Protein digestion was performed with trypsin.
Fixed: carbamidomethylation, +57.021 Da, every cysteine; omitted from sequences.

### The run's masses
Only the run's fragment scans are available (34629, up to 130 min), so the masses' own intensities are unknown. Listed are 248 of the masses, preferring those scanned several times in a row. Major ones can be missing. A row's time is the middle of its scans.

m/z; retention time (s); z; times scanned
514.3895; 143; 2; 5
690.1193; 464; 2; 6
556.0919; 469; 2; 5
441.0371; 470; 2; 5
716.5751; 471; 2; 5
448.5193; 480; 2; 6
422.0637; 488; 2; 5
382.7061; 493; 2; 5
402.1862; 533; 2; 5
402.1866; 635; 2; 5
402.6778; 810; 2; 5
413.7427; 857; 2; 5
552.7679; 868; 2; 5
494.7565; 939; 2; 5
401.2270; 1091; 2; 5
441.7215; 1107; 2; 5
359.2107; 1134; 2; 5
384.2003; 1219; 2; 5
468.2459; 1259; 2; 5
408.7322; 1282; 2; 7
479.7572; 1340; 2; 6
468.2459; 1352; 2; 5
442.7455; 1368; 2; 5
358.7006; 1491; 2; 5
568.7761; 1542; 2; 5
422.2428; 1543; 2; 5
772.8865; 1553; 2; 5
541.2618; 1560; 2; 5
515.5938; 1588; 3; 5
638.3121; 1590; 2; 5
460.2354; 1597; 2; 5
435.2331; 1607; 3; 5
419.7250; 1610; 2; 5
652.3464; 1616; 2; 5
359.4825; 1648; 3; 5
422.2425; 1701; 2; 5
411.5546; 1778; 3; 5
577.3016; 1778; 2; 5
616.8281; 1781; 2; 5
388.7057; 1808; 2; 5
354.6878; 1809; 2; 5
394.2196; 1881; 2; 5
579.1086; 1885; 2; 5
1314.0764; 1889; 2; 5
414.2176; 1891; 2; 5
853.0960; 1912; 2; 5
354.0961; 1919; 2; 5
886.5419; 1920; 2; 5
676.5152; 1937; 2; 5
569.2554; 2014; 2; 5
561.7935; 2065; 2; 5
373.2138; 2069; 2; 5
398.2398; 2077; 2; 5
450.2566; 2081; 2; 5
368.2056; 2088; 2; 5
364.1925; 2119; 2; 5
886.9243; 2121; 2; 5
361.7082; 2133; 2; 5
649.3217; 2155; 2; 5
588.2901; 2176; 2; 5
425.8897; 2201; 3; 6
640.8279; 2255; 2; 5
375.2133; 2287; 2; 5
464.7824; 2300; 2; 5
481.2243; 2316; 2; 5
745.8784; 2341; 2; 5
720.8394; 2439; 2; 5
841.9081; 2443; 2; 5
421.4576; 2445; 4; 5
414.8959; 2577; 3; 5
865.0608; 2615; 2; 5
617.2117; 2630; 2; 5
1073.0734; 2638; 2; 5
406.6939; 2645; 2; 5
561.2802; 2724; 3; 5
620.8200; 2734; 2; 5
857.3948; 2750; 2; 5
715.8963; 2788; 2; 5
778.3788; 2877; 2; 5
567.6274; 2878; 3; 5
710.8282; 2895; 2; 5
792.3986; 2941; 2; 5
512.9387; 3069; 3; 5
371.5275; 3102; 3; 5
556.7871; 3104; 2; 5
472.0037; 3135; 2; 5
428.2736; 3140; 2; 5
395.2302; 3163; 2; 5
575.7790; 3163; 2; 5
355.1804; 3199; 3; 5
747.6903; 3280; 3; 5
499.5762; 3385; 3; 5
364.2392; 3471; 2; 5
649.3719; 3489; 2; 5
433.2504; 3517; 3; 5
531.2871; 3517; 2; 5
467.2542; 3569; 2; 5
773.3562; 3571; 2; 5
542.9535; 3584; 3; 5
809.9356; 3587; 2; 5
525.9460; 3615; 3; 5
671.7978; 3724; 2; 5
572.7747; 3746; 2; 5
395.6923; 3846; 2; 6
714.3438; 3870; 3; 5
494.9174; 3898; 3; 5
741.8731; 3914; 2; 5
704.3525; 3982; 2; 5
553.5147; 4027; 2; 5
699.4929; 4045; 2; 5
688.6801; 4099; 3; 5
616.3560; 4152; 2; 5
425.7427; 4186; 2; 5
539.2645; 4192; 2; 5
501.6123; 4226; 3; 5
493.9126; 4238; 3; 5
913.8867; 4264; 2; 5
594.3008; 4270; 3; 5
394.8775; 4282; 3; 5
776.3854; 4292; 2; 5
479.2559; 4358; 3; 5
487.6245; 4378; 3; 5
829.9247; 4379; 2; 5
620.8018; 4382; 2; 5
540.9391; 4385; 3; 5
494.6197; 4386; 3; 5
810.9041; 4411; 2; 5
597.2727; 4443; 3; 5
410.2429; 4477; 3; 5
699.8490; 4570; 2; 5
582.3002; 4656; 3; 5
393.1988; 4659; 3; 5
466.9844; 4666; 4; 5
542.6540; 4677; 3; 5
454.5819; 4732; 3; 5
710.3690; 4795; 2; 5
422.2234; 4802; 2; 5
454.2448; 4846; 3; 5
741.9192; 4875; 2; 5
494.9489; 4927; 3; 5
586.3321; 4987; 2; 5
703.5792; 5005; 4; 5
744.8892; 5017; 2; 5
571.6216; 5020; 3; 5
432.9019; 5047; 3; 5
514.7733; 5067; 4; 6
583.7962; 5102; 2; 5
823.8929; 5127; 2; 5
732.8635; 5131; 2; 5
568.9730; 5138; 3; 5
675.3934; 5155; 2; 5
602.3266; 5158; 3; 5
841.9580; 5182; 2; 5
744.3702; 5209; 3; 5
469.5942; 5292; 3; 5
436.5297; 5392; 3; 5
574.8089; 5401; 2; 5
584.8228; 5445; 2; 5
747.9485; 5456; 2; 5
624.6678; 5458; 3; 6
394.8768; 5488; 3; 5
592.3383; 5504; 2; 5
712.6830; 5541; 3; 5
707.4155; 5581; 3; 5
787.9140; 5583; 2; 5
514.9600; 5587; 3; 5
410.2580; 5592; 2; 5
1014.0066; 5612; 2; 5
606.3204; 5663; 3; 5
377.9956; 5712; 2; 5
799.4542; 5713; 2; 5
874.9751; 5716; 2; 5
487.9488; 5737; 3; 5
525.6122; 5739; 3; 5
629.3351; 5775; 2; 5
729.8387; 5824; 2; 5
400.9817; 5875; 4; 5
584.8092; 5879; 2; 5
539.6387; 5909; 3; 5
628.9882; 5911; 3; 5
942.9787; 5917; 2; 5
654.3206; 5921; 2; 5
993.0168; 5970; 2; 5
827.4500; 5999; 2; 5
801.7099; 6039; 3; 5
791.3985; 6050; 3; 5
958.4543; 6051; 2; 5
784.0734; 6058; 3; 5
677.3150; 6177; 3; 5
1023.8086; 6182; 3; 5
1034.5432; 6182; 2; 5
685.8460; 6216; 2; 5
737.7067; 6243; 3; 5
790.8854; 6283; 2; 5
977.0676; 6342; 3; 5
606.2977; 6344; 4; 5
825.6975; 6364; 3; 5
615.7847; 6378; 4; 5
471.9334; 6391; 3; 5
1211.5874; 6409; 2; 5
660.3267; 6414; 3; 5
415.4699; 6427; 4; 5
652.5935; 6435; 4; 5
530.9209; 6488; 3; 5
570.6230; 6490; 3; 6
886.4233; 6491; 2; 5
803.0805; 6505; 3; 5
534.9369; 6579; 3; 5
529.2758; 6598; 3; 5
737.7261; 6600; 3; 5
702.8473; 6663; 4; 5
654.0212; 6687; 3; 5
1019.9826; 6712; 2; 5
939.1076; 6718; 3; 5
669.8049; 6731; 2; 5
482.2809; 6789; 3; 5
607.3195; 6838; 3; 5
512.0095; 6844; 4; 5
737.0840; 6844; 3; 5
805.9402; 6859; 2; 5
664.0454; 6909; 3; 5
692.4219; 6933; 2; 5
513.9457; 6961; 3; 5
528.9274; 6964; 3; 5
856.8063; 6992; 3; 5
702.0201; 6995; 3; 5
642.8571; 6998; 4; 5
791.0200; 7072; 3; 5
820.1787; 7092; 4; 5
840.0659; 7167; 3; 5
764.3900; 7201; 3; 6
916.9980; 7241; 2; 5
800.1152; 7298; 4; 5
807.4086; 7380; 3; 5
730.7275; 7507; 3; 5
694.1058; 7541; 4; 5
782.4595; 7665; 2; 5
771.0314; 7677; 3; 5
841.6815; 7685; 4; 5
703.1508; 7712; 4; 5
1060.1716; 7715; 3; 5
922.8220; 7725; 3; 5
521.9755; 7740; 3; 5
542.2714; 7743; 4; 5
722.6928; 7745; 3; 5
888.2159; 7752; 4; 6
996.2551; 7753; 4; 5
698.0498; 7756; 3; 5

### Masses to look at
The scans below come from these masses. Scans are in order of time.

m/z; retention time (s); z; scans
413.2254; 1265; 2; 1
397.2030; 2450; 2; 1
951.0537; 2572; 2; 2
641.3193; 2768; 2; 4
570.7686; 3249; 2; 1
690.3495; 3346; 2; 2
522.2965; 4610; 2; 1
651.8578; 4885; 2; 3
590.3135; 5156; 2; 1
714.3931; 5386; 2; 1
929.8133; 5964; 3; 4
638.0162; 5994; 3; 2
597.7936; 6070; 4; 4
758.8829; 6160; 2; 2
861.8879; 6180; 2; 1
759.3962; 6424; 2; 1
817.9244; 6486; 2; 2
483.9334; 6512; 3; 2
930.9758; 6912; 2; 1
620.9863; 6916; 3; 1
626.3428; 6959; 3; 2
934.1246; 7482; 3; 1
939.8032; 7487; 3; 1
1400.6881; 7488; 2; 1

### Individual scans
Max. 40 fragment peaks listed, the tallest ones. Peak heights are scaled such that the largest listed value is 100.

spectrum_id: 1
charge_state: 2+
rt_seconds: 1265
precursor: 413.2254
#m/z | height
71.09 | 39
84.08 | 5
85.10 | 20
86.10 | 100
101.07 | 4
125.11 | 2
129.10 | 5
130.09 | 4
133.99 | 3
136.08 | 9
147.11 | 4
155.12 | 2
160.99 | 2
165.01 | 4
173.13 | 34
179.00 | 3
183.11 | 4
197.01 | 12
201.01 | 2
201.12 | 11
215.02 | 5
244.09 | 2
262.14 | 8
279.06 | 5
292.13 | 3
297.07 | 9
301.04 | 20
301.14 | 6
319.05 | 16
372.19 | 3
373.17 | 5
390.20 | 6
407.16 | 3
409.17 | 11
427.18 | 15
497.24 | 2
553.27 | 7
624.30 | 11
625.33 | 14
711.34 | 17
Peptide: none found

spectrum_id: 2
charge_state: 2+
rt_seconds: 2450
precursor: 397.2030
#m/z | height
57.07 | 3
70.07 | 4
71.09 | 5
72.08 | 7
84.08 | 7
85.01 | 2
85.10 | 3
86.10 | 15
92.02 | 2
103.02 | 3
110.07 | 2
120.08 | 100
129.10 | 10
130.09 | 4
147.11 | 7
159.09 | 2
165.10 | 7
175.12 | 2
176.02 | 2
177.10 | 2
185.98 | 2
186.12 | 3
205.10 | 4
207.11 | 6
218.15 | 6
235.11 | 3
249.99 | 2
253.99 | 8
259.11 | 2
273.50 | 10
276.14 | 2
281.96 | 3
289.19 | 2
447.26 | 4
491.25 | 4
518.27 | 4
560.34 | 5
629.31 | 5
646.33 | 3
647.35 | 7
Peptide: no confident match

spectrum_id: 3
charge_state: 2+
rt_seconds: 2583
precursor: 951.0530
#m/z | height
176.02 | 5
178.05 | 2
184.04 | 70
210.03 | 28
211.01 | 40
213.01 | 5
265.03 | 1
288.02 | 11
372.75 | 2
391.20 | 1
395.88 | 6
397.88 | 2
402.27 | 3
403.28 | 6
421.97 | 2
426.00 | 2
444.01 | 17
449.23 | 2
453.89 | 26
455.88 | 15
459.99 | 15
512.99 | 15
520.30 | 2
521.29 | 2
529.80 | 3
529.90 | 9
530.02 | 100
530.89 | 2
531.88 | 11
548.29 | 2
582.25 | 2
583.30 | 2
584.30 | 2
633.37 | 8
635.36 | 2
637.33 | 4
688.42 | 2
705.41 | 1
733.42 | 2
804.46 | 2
Peptide: unassigned

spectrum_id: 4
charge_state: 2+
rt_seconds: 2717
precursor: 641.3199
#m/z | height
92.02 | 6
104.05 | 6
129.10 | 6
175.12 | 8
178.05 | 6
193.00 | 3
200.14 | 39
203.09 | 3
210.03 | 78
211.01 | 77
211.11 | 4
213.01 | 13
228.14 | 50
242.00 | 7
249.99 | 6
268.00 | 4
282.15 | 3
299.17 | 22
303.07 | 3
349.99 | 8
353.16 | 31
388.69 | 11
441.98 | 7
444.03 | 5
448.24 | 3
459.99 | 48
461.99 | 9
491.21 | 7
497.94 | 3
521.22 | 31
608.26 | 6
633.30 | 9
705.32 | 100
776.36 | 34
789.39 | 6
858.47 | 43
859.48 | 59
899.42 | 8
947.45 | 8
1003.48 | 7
Peptide: unassigned

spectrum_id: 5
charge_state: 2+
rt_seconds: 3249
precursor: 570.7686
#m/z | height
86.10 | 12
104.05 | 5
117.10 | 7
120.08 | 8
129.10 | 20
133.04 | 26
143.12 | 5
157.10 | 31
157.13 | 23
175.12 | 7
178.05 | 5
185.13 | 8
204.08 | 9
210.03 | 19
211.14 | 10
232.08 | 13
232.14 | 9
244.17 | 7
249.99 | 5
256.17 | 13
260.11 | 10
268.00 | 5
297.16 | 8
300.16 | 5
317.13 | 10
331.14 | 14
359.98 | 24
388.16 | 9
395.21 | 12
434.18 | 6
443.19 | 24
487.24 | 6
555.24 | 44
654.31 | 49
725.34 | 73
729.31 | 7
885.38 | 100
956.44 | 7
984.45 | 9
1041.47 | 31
Peptide: VGVCAVCYGR (prob. 99%)
Explained peaks: {"a2": 129.10, "C(cam) immonium": 133.04, "b2": 157.10, "y1": 175.12, "int. CA-CO": 204.08, "int. CA": 232.08, "y2": 232.14, "b3": 256.17, "int. VC": 260.11, "int. GVC": 317.13, "int. VCA": 331.14, "y3": 395.21, "y7 2+": 443.19, "b5": 487.24, "y4": 555.24, "y5": 654.31, "y6": 725.34, "y7": 885.38, "y8": 984.45, "y9": 1041.47}

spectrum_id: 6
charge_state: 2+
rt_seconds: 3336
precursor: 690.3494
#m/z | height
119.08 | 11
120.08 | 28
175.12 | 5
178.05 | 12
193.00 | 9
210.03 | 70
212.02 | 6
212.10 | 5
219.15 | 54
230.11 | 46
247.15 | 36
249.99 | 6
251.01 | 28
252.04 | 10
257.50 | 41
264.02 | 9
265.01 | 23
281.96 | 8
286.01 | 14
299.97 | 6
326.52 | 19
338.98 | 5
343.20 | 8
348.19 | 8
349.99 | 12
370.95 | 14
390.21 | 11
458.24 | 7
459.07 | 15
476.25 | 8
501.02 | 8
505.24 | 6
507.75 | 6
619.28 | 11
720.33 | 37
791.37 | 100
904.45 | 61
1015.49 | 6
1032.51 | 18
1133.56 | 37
Peptide: FVTQIATNDNTR (prob. 99%)
Explained peaks: {"F immonium": 120.08, "y1": 175.12, "int. TQ-H2O": 212.10, "a2": 219.15, "int. TQ": 230.11, "b2": 247.15, "int. TQI": 343.20, "b3": 348.19, "y3": 390.21, "b4-H2O": 458.24, "b4": 476.25, "y4": 505.24, "y9-H2O 2+": 507.75, "y5": 619.28, "y6": 720.33, "y7": 791.37, "y8": 904.45, "y9-NH3": 1015.49, "y9": 1032.51, "y10": 1133.56}

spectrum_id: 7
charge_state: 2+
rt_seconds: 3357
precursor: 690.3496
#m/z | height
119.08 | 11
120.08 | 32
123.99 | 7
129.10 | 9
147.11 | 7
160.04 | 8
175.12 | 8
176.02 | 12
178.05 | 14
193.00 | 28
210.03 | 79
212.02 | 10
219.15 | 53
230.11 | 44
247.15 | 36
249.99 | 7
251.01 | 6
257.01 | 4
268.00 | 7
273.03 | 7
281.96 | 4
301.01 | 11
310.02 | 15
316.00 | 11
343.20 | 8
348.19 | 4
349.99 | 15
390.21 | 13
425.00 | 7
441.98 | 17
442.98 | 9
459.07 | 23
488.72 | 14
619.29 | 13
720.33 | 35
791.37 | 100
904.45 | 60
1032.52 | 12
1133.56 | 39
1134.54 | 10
Same precursor as scan 6 and at about the same time. The peaks in common include scan 6's y1, y3, y5, y6, y7, y8, y9 and y10.
Peptide: FVTQIATNDNTR (prob. 99%)
Explained peaks: {"F immonium": 120.08, "y1": 175.12, "a2": 219.15, "int. TQ": 230.11, "b2": 247.15, "int. TQI": 343.20, "b3": 348.19, "y3": 390.21, "y5": 619.29, "y6": 720.33, "y7": 791.37, "y8": 904.45, "y9": 1032.52, "y10": 1133.56}

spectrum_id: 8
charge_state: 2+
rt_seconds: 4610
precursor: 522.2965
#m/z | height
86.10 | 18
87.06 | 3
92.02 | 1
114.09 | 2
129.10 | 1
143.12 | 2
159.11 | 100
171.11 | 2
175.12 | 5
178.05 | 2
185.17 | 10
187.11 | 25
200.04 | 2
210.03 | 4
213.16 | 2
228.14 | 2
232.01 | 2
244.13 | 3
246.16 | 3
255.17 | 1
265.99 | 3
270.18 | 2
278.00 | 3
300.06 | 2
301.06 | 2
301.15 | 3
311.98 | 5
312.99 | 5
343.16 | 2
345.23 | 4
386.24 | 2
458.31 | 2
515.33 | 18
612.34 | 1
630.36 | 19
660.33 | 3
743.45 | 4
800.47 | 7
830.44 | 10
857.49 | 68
Peptide: SVGGLDGLVAR (prob. 99%)
Explained peaks: {"L/I immonium": 86.10, "int. GL-CO": 143.12, "a2": 159.11, "int. GL": 171.11, "y1": 175.12, "int. LV-CO": 185.17, "b2": 187.11, "int. LV": 213.16, "int. GGL": 228.14, "b3": 244.13, "y2": 246.16, "int. GLV": 270.18, "b4": 301.15, "int. GGLD": 343.16, "y3": 345.23, "y4": 458.31, "y5": 515.33, "y6-H2O": 612.34, "y6": 630.36, "y7": 743.45, "y8": 800.47, "y9": 857.49}

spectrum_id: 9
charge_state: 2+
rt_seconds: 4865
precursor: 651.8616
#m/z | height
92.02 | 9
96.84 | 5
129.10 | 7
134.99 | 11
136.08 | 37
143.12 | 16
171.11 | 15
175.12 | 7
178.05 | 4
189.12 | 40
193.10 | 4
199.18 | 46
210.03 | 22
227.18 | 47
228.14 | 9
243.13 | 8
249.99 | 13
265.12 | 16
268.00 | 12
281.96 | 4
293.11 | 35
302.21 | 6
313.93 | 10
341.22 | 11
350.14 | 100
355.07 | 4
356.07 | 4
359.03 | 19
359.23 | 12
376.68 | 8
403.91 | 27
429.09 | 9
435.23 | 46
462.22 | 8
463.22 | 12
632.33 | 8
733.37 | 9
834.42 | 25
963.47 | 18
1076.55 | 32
Peptide: ILLETTGIEDAK (prob. 99%)
Explained peaks: {"y1-H2O": 129.10, "a2": 199.18, "b2": 227.18, "y4": 462.22, "y6": 632.33, "y7": 733.37, "y8": 834.42, "y9": 963.47, "y10": 1076.55}

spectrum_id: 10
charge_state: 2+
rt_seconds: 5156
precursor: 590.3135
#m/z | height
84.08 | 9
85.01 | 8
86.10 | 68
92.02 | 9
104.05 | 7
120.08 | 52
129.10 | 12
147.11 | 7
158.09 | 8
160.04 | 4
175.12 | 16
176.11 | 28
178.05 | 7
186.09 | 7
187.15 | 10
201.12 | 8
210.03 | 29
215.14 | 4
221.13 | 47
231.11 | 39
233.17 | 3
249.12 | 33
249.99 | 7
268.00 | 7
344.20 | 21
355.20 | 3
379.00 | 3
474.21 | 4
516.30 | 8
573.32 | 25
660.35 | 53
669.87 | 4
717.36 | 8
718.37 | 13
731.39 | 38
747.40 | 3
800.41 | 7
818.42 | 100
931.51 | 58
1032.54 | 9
Peptide: FTLSASGPMLR (prob. 99%)
Explained peaks: {"L/I immonium": 86.10, "M immonium": 104.05, "F immonium": 120.08, "y1-NH3": 158.09, "y1": 175.12, "int. TL-CO": 187.15, "int. LS": 201.12, "int. TL": 215.14, "a2": 221.13, "b2-H2O": 231.11, "b2": 249.12, "b3-H2O": 344.20, "y4": 516.30, "y5": 573.32, "y6": 660.35, "y7": 731.39, "y8-H2O": 800.41, "y8": 818.42, "y9": 931.51}

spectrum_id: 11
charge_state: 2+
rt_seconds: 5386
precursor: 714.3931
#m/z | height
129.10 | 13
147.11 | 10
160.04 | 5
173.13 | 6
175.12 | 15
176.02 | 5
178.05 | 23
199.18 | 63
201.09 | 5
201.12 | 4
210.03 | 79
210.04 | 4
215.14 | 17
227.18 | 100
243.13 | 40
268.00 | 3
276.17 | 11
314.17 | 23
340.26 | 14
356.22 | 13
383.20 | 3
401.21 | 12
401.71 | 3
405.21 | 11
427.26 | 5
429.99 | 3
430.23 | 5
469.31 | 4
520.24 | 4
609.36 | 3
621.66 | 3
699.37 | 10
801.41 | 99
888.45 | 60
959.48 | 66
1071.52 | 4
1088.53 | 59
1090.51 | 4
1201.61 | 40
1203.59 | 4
Peptide: LLLEASPALDETR (prob. 99%)
Explained peaks: {"y1": 175.12, "a2": 199.18, "int. EA": 201.09, "int. LE-CO": 215.14, "b2": 227.18, "int. LE": 243.13, "y2": 276.17, "int. LEA": 314.17, "b3": 340.26, "int. LLE": 356.22, "y7 2+": 401.21, "y3": 405.21, "int. LLEA": 427.26, "b4": 469.31, "y4": 520.24, "b6-H2O": 609.36, "y7": 801.41, "y8": 888.45, "y9": 959.48, "y10": 1088.53, "y11": 1201.61}

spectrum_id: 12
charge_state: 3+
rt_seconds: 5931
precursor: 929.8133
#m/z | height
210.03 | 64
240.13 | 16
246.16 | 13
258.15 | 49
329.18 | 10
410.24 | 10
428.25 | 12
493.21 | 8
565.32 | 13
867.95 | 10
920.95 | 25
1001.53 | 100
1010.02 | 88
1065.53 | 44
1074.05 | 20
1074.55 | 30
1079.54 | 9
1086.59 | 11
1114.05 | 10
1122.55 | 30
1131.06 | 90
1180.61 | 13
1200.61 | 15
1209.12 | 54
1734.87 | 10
Peptide: AVSLGVNQGGGINFTNEKPDTVITEAR (prob. 90%)
Explained peaks: {"b3-H2O": 240.13, "y2": 246.16, "b3": 258.15, "b5-H2O": 410.24, "b5": 428.25, "y10 2+": 565.32, "y15 2+": 867.95, "y9": 1001.53, "y19 2+": 1010.02, "y20-NH3 2+": 1065.53, "y20 2+": 1074.05, "y20 2+ 13C": 1074.55, "y21-NH3 2+": 1122.55, "y21 2+": 1131.06, "y22 2+": 1180.61, "y23-NH3 2+": 1200.61, "y23 2+": 1209.12, "y15": 1734.87}

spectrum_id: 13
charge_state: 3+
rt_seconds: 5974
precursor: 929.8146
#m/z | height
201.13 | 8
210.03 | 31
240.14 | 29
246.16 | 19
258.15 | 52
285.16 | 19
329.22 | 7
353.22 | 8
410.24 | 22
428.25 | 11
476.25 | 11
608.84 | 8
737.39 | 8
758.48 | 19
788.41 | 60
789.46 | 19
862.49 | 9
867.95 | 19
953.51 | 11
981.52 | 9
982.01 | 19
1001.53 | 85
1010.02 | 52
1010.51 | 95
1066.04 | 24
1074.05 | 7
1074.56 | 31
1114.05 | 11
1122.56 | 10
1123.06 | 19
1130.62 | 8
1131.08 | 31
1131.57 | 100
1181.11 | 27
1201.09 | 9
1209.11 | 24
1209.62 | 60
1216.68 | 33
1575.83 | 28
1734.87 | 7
The same precursor as scan 12. The peaks in common include scan 12's y2, y9, y15, y15 2+, y19 2+, y20 2+, y21 2+ and y23 2+.
Peptide: AVSLGVNQGGGINFTNEKPDTVITEAR (prob. 99%)
Explained peaks: {"int. SL": 201.13, "b3-H2O": 240.14, "y2": 246.16, "b3": 258.15, "int. GIN": 285.16, "b4-H2O": 353.22, "b5-H2O": 410.24, "b5": 428.25, "y4": 476.25, "y13 2+": 737.39, "y7": 789.46, "y15 2+": 867.95, "y18 2+": 981.52, "y18 2+ 13C": 982.01, "y9": 1001.53, "y19 2+": 1010.02, "y19 2+ 13C": 1010.51, "y20 2+": 1074.05, "y21-NH3 2+": 1122.56, "y21-NH3 2+ 13C": 1123.06, "y21 2+": 1131.08, "y23 2+": 1209.11, "y23 2+ 13C": 1209.62, "y15": 1734.87}

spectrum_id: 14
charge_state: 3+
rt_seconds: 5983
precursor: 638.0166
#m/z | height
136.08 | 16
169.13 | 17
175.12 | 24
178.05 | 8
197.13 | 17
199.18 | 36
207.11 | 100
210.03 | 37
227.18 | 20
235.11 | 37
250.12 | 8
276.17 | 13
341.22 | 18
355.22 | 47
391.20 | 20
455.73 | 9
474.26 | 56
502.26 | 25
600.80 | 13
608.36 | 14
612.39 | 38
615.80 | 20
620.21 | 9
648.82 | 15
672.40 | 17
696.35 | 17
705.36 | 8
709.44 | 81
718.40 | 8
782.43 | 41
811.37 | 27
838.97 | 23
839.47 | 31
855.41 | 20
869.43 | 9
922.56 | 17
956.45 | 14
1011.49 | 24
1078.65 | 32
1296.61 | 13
Peptide: SFIGAGYHGVNVPPVIQR at M+1 (prob. 99%)
Explained peaks: {"Y immonium": 136.08, "int. VP-CO": 169.13, "y1": 175.12, "int. VP": 197.13, "a2": 207.11, "b2": 235.11, "int. VIQ": 341.22, "y6 2+": 355.22, "y11 2+": 608.36, "y5": 612.39, "y6": 709.44, "y13 2+": 718.40, "y15 2+": 782.43, "y16 2+": 838.97, "y16 2+ 13C": 839.47, "y8": 922.56, "y10": 1078.65}

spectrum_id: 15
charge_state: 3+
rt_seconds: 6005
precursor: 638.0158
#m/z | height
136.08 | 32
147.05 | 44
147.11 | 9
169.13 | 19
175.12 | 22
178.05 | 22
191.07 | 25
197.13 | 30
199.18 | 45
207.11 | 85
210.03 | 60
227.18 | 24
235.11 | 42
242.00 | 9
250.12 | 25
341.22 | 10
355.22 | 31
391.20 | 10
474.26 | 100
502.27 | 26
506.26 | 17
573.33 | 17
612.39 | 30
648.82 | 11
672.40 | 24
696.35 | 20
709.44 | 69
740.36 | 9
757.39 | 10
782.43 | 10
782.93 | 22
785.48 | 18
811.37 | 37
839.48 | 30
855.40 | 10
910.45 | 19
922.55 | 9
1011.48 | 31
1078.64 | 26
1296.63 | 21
Peptide: SFIGAGYHGVNVPPVIQR at M+1 (prob. 90%)
Explained peaks: {"Y immonium": 136.08, "y1": 175.12, "a2": 207.11, "b2": 235.11, "int. VIQ": 341.22, "y6 2+": 355.22, "y5": 612.39, "b7": 696.35, "y6": 709.44, "y15 2+": 782.43, "y15 2+ 13C": 782.93, "y8": 922.55, "y10": 1078.64}

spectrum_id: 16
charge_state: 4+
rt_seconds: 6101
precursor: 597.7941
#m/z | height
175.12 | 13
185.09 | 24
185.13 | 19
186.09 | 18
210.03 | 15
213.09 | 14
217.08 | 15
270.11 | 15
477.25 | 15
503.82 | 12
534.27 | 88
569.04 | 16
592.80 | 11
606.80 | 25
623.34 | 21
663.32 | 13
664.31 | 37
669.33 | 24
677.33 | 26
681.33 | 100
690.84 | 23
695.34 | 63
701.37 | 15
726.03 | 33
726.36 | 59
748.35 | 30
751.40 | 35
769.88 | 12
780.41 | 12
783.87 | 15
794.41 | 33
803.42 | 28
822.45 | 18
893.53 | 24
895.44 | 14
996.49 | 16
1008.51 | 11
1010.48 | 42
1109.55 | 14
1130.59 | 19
Peptide: not identified
Seems to contain ions of: LHTEDVVTDVFGTSNR (3+), giving y1 175.12, y4 477.25, y5 534.27, y6 681.33, b6 695.34, b9 1010.48, b10 1109.55

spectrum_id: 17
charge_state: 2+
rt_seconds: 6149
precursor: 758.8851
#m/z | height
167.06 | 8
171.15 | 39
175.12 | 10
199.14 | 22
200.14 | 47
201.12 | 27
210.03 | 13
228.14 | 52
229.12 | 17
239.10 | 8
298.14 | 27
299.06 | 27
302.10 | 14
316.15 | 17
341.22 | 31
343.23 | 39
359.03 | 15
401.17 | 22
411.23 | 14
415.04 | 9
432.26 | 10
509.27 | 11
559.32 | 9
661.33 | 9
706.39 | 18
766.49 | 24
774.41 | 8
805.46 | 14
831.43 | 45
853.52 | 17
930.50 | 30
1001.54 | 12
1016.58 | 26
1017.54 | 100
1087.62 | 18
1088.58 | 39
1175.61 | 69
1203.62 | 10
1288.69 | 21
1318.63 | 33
Peptide: VVDDAPDVFGVVER (prob. 99%)
Explained peaks: {"a2": 171.15, "y1": 175.12, "b2": 199.14, "int. DDA": 302.10, "int. VDDA": 401.17, "y9 2+": 509.27, "y5": 559.32, "y6": 706.39, "y7": 805.46, "y9": 1017.54, "y10": 1088.58, "y11": 1203.62, "y12": 1318.63}
Probably co-isolated: NLISSAVGLNDSLGR (2+), giving b2 228.14, b3 341.22, y4 432.26, y6 661.33, y7 774.41, y8 831.43, y9 930.50, y10 1001.54, y12 1175.61, y13 1288.69

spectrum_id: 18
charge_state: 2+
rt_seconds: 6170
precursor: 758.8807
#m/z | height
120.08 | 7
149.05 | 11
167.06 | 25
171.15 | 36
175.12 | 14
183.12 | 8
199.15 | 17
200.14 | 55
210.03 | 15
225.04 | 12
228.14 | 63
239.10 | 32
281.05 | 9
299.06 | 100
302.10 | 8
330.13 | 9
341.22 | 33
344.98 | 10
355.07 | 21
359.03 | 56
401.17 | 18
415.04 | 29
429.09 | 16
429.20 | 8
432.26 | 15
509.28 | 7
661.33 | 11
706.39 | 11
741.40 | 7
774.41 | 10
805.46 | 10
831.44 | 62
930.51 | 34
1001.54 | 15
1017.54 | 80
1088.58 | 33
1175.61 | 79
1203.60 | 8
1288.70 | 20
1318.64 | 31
Same precursor as scan 17 and at about the same time. Recurring here: scan 17's y1, y6, y7, y9, y9 2+, y10, y11 and y12.
Peptide: VVDDAPDVFGVVER (prob. 90%)
Explained peaks: {"F immonium": 120.08, "a2": 171.15, "y1": 175.12, "b2": 199.15, "int. DDA": 302.10, "int. VDD": 330.13, "int. VDDA": 401.17, "b4": 429.20, "y9 2+": 509.28, "y6": 706.39, "y7": 805.46, "y9": 1017.54, "y10": 1088.58, "y11": 1203.60, "y12": 1318.64}
Probably co-isolated: NLISSAVGLNDSLGR (2+), giving b2 228.14, b3 341.22, y4 432.26, y6 661.33, y7 774.41, y8 831.44, y9 930.51, y10 1001.54, y12 1175.61, y13 1288.70

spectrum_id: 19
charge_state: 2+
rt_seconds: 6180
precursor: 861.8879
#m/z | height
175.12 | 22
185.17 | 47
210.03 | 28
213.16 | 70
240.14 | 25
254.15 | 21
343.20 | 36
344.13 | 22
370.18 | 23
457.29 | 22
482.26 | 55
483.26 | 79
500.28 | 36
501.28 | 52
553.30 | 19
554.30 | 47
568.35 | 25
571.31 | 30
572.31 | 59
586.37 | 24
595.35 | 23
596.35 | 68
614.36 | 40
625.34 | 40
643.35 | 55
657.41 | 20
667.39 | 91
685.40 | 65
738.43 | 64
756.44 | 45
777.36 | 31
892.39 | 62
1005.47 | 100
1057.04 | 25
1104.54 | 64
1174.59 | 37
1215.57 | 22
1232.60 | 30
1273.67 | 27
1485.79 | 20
Peptide: EMTEQVLDNMDIER (prob. 90%)
Explained peaks: {"y1": 175.12, "b3-H2O": 344.13, "y6": 777.36, "y7": 892.39, "y8": 1005.47, "y9": 1104.54, "y10-NH3": 1215.57, "y10": 1232.60}

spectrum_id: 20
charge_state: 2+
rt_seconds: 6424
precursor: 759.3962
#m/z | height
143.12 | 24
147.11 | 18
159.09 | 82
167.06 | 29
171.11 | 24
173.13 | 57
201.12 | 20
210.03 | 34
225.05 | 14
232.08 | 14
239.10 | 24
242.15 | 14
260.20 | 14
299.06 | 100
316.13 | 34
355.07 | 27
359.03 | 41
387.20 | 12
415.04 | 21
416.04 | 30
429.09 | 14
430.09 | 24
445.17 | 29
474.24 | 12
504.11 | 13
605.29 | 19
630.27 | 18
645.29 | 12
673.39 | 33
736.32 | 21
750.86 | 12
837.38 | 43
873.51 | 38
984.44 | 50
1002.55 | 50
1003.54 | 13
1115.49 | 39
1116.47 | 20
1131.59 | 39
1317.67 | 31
Peptide: TVWEEISGGAEVIK (prob. 99%)
Explained peaks: {"y1": 147.11, "W immonium": 159.09, "a2": 173.13, "b2": 201.12, "y2": 260.20, "b3": 387.20, "int. WEE": 445.17, "b5": 645.29, "y7": 673.39, "y9": 873.51, "y10": 1002.55, "y11": 1131.59, "y12": 1317.67}
Probably co-isolated: GLACMFTMMNNAR (2+), giving b2 171.11, b3 242.15, y4 474.24, y6 736.32, y7 837.38, y8 984.44, y9 1115.49

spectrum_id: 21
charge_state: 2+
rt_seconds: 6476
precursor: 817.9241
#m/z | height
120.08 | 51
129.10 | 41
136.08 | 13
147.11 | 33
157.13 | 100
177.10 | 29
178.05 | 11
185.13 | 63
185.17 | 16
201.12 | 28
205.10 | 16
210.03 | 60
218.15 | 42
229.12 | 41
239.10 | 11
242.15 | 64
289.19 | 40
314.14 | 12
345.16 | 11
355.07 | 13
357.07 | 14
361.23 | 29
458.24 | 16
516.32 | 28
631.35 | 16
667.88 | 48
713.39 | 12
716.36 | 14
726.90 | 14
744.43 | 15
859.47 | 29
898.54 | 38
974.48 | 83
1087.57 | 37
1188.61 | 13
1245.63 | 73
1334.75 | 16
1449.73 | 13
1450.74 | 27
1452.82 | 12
Peptide: AIGFGTIDDIDQVAAK at M+1 (prob. 99%)
Explained peaks: {"F immonium": 120.08, "y1-H2O": 129.10, "y1": 147.11, "a2": 157.13, "int. GF-CO": 177.10, "b2": 185.13, "y2-NH3": 201.12, "int. GF": 205.10, "y2": 218.15, "int. ID": 229.12, "b3": 242.15, "y3": 289.19, "y5": 516.32, "y6": 631.35, "y14-H2O 2+": 716.36, "y7": 744.43, "y8": 859.47, "y9": 974.48, "y10": 1087.57, "y11": 1188.61, "y12": 1245.63, "y14": 1449.73, "y14 13C": 1450.74}

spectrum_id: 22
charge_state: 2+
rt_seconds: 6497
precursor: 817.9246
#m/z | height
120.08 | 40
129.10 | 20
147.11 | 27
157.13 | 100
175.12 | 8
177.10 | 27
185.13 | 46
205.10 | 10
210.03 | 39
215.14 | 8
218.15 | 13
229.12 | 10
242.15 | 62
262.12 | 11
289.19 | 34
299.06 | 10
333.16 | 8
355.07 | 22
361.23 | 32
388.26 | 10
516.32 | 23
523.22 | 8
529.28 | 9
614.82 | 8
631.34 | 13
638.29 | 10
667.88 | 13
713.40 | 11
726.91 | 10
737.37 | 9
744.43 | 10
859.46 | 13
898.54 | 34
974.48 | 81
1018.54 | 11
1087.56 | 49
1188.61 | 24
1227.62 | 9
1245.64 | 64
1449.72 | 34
Peptide: AIGFGTIDDIDQVAAK at M+1 (prob. 99%)
Explained peaks: {"F immonium": 120.08, "y1-H2O": 129.10, "y1": 147.11, "a2": 157.13, "int. GF-CO": 177.10, "b2": 185.13, "int. GF": 205.10, "int. TI": 215.14, "y2": 218.15, "int. ID": 229.12, "b3": 242.15, "int. GFG": 262.12, "y3": 289.19, "y4": 388.26, "y5": 516.32, "b6-H2O": 529.28, "y6": 631.34, "y7": 744.43, "y8": 859.46, "y9": 974.48, "y10": 1087.56, "y11": 1188.61, "y12-H2O": 1227.62, "y12": 1245.64, "y14": 1449.72}

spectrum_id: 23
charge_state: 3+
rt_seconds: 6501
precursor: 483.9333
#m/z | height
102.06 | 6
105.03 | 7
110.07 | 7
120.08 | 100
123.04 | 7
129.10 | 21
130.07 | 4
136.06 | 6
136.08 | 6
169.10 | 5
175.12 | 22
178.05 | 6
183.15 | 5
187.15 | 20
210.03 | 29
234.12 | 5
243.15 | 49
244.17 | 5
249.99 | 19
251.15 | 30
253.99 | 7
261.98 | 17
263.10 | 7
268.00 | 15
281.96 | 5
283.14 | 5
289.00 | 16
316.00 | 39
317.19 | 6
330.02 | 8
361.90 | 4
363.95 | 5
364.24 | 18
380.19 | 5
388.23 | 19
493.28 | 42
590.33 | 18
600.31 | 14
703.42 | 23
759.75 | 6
Peptide: IHLEPLFDPAAAR (prob. 99%)
Explained peaks: {"E immonium": 102.06, "H immonium": 110.07, "F immonium": 120.08, "int. PA": 169.10, "y1": 175.12, "y5 2+": 243.15, "b2": 251.15, "int. FD": 263.10, "y3": 317.19, "b3": 364.24, "int. HLE": 380.19, "y4": 388.23, "b4": 493.28, "b5": 590.33, "y6": 600.31, "b6": 703.42}

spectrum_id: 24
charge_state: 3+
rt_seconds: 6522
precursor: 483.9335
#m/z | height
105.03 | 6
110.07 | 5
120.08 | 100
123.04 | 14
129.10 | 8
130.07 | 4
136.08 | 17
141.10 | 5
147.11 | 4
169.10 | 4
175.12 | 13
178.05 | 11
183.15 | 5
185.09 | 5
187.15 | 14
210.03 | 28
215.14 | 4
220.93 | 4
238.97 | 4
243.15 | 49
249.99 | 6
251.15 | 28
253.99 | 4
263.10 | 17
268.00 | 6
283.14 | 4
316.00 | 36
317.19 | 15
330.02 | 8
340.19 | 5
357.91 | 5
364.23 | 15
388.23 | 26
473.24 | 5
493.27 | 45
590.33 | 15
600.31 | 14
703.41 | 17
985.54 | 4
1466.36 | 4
The same precursor as scan 23 and at about the same time. Shared peaks include scan 23's b4, b5, b6, y1, y3, y4, y5 2+ and y6.
Peptide: IHLEPLFDPAAAR (prob. 99%)
Explained peaks: {"H immonium": 110.07, "F immonium": 120.08, "int. PA-CO": 141.10, "int. PA": 169.10, "y1": 175.12, "y5 2+": 243.15, "b2": 251.15, "int. FD": 263.10, "y3": 317.19, "int. LEP": 340.19, "b3": 364.23, "y4": 388.23, "int. PLFD": 473.24, "b4": 493.27, "b5": 590.33, "y6": 600.31, "b6": 703.41}

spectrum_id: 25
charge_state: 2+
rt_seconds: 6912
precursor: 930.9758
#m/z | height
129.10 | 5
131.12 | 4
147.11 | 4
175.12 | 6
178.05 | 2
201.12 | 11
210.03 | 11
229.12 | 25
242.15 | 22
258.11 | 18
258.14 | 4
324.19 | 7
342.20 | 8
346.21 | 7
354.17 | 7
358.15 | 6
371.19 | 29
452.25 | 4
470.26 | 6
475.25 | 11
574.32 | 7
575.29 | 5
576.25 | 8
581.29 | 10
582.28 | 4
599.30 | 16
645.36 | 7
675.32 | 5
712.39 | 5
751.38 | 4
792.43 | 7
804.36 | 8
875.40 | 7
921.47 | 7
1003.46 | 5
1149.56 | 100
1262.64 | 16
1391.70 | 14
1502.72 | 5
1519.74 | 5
Peptide: EVIQELPMEFAVEAQK (prob. 99%)
Explained peaks: {"y1-H2O": 129.10, "y1": 147.11, "a2": 201.12, "b2": 229.12, "int. IQ": 242.15, "int. QE": 258.11, "y2-NH3": 258.14, "b3-H2O": 324.19, "b3": 342.20, "y3": 346.21, "int. PME": 358.15, "int. IQE": 371.19, "b4-H2O": 452.25, "b4": 470.26, "y4": 475.25, "y5": 574.32, "y10 2+": 575.29, "int. PMEFA": 576.25, "b5-H2O": 581.29, "b5-NH3": 582.28, "b5": 599.30, "y6": 645.36, "int. PMEFAV": 675.32, "b6": 712.39, "y13-H2O 2+": 751.38, "y7": 792.43, "y8": 921.47, "y10": 1149.56, "y11": 1262.64, "y12": 1391.70, "y13-NH3": 1502.72, "y13": 1519.74}

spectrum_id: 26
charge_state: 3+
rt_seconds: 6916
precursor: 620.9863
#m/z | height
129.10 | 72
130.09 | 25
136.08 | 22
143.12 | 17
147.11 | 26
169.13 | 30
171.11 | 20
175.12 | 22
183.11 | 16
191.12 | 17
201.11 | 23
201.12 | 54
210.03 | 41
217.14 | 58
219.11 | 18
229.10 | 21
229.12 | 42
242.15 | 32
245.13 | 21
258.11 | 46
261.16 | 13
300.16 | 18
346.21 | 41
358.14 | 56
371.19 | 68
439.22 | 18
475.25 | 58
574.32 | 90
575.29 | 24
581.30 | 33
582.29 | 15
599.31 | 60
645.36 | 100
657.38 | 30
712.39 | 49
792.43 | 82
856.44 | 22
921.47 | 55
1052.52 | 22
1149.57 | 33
The same neutral mass as scan 25, in a different charge state and at about the same time. The peaks in common include scan 25's y3, y4, y5, y6, y7, y8, y10 and y10 2+.
Peptide: EVIQELPMEFAVEAQK (prob. 99%)
Explained peaks: {"y1-H2O": 129.10, "y1-NH3": 130.09, "int. AV-CO": 143.12, "y1": 147.11, "int. AV": 171.11, "int. FA-CO": 191.12, "int. PM-CO": 201.11, "a2": 201.12, "int. FA": 219.11, "int. PM": 229.10, "b2": 229.12, "int. IQ": 242.15, "int. QE": 258.11, "int. AVE": 300.16, "y3": 346.21, "int. PME": 358.14, "int. IQE": 371.19, "y4": 475.25, "y5": 574.32, "y10 2+": 575.29, "b5-H2O": 581.30, "b5": 599.31, "y6": 645.36, "b6": 712.39, "y7": 792.43, "y8": 921.47, "y9": 1052.52, "y10": 1149.57}

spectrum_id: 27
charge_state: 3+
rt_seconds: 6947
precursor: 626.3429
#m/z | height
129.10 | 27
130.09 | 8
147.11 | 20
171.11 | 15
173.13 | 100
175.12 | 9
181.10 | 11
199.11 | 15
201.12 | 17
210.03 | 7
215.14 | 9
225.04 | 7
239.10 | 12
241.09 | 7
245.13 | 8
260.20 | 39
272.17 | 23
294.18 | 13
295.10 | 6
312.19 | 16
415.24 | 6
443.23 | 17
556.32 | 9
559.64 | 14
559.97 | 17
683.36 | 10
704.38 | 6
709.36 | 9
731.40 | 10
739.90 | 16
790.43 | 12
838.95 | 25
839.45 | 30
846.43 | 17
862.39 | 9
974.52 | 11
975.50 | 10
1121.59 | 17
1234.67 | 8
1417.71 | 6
Peptide: SIPTLMIFKDGEVADIK (prob. 99%)
Explained peaks: {"y1-H2O": 129.10, "y1-NH3": 130.09, "y1": 147.11, "int. VA": 171.11, "a2": 173.13, "int. PT-H2O": 181.10, "int. PT": 199.11, "b2": 201.12, "int. TL": 215.14, "int. LM": 245.13, "y2": 260.20, "int. IPT-H2O": 294.18, "int. IPT": 312.19, "int. PTLM": 443.23, "int. PTLMI": 556.32, "y15 3+": 559.64, "y15 3+ 13C": 559.97, "y12 2+": 683.36, "y7": 731.40, "y13 2+": 739.90, "y14 2+": 790.43, "y15 2+": 838.95, "y15 2+ 13C": 839.45, "y8": 846.43, "y9": 974.52, "y10": 1121.59, "y11": 1234.67}

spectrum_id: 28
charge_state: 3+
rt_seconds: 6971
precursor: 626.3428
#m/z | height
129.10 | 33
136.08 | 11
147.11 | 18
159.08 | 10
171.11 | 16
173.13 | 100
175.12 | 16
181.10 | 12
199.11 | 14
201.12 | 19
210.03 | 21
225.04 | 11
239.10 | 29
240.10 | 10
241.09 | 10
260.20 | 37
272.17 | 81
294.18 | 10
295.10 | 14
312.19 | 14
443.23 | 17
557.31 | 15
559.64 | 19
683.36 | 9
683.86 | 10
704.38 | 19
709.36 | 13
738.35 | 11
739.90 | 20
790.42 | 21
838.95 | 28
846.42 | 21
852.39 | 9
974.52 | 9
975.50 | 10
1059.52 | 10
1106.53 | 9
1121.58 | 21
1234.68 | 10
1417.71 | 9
Same precursor as scan 27 and at about the same time. Shared peaks include scan 27's y9, y10, y11, y12 2+, y13 2+, y14 2+, y15 2+ and y15 3+.
Peptide: SIPTLMIFKDGEVADIK (prob. 99%)
Explained peaks: {"y1-H2O": 129.10, "y1": 147.11, "int. VA": 171.11, "a2": 173.13, "int. PT-H2O": 181.10, "int. PT": 199.11, "b2": 201.12, "y2": 260.20, "int. IPT-H2O": 294.18, "int. IPT": 312.19, "int. PTLM": 443.23, "y15 3+": 559.64, "y12 2+": 683.36, "y12 2+ 13C": 683.86, "y13 2+": 739.90, "y14 2+": 790.42, "y15 2+": 838.95, "y8": 846.42, "y9": 974.52, "y10": 1121.58, "y11": 1234.68}

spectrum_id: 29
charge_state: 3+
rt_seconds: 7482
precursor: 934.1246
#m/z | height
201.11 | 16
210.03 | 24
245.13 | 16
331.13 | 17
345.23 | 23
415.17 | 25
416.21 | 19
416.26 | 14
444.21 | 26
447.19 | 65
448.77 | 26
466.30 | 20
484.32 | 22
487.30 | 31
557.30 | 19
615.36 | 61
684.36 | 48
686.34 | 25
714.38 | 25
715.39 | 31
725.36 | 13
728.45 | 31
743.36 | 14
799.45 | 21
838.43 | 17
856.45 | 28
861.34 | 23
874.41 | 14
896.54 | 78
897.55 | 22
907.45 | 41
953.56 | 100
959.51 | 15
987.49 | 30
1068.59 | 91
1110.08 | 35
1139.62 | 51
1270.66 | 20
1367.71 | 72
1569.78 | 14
Peptide: AGSDIIELGMPFSDPMADGPAIQAAGLR (prob. 98%)
Explained peaks: {"int. PF": 245.13, "b4": 331.13, "y3": 345.23, "int. DPMA": 415.17, "a5": 416.21, "y4": 416.26, "b5": 444.21, "int. PFSD": 447.19, "y9 2+": 448.77, "y5": 487.30, "b6": 557.30, "y6": 615.36, "y14 2+": 684.36, "b7": 686.34, "y7": 728.45, "b9-H2O": 838.43, "b9": 856.45, "y9": 896.54, "y18 2+": 907.45, "y10": 953.56, "b10": 987.49, "y11": 1068.59, "y12": 1139.62, "y13": 1270.66, "y14": 1367.71, "y16": 1569.78}

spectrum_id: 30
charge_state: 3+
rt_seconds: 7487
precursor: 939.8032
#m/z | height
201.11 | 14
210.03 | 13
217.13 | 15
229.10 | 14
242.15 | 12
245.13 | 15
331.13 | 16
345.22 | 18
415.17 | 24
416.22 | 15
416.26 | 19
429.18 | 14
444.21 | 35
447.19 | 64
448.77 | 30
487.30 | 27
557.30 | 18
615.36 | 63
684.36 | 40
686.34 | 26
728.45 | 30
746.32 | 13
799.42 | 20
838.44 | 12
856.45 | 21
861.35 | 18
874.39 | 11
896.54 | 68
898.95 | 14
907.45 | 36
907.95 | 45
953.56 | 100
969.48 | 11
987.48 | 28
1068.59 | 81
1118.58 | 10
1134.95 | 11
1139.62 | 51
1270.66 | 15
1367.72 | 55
Peptide: AGSDIIELGM(+15.99)PFSDPMADGPAIQAAGLR at M+1 (prob. 85%); AGSDIIELGMP(+15.99)FSDPMADGPAIQAAGLR at M+1 (prob. 5%)
Explained peaks, taking the likeliest candidate: {"int. PM-CO": 201.11, "int. PF-CO": 217.13, "int. PM": 229.10, "int. IQ": 242.15, "int. PF": 245.13, "b4": 331.13, "y3": 345.22, "int. DPMA": 415.17, "a5": 416.22, "y4": 416.26, "b5": 444.21, "int. PFSD": 447.19, "y9 2+": 448.77, "y5": 487.30, "b6": 557.30, "y6": 615.36, "y14 2+": 684.36, "b7": 686.34, "y7": 728.45, "b8": 799.42, "b9-H2O": 838.44, "b9": 856.45, "y9": 896.54, "y18-NH3 2+": 898.95, "y18 2+": 907.45, "y18 2+ 13C": 907.95, "y10": 953.56, "y11": 1068.59, "y12": 1139.62, "y13": 1270.66, "y14": 1367.72}

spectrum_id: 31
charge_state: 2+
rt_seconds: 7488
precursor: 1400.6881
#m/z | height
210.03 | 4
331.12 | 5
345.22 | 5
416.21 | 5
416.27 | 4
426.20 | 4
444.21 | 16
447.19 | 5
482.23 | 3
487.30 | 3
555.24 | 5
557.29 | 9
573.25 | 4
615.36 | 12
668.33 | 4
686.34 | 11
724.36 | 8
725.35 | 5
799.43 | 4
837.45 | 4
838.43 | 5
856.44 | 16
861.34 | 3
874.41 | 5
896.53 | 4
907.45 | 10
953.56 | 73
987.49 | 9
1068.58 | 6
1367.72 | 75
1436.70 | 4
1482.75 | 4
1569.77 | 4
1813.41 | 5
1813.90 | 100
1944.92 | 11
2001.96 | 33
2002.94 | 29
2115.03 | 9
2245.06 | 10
Same neutral mass as scan 29, at another charge and at about the same time. Recurring here: that scan's y5, y6, y9, y10, y11, y14, y16 and y18 2+.
Peptide: AGSDIIELGMPFSDPMADGPAIQAAGLR (prob. 99%)
Explained peaks: {"b4": 331.12, "y3": 345.22, "a5": 416.21, "y4": 416.27, "b5-H2O": 426.20, "b5": 444.21, "int. PFSD": 447.19, "y5": 487.30, "b6": 557.29, "y6": 615.36, "b7-H2O": 668.33, "b7": 686.34, "b8": 799.43, "b9-H2O": 838.43, "b9": 856.44, "y9": 896.53, "y18 2+": 907.45, "y10": 953.56, "b10": 987.49, "y11": 1068.58, "y14": 1367.72, "y15": 1482.75, "y16": 1569.77, "y18": 1813.90, "y19": 1944.92, "y20": 2001.96, "y21": 2115.03}

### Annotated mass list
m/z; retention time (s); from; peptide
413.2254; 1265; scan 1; unknown
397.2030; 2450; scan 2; unknown
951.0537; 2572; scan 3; unknown
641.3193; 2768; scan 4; unknown
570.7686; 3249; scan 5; VGVCAVCYGR
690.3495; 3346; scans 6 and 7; FVTQIATNDNTR
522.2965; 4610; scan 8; SVGGLDGLVAR
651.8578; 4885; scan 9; ILLETTGIEDAK
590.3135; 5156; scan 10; FTLSASGPMLR
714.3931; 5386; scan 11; LLLEASPALDETR
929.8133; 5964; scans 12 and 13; AVSLGVNQGGGINFTNEKPDTVITEAR
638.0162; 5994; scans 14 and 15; SFIGAGYHGVNVPPVIQR at M+1
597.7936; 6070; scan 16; unknown
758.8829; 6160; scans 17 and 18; VVDDAPDVFGVVER
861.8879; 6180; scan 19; EMTEQVLDNMDIER
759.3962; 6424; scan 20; TVWEEISGGAEVIK
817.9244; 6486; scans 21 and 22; AIGFGTIDDIDQVAAK at M+1
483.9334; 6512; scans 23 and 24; IHLEPLFDPAAAR
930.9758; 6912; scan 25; EVIQELPMEFAVEAQK
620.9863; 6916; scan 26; EVIQELPMEFAVEAQK
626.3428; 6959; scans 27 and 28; SIPTLMIFKDGEVADIK
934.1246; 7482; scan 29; AGSDIIELGMPFSDPMADGPAIQAAGLR
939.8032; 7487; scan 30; AGSDIIELGM(+15.99)PFSDPMADGPAIQAAGLR at M+1 (site uncertain)
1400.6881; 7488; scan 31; AGSDIIELGMPFSDPMADGPAIQAAGLR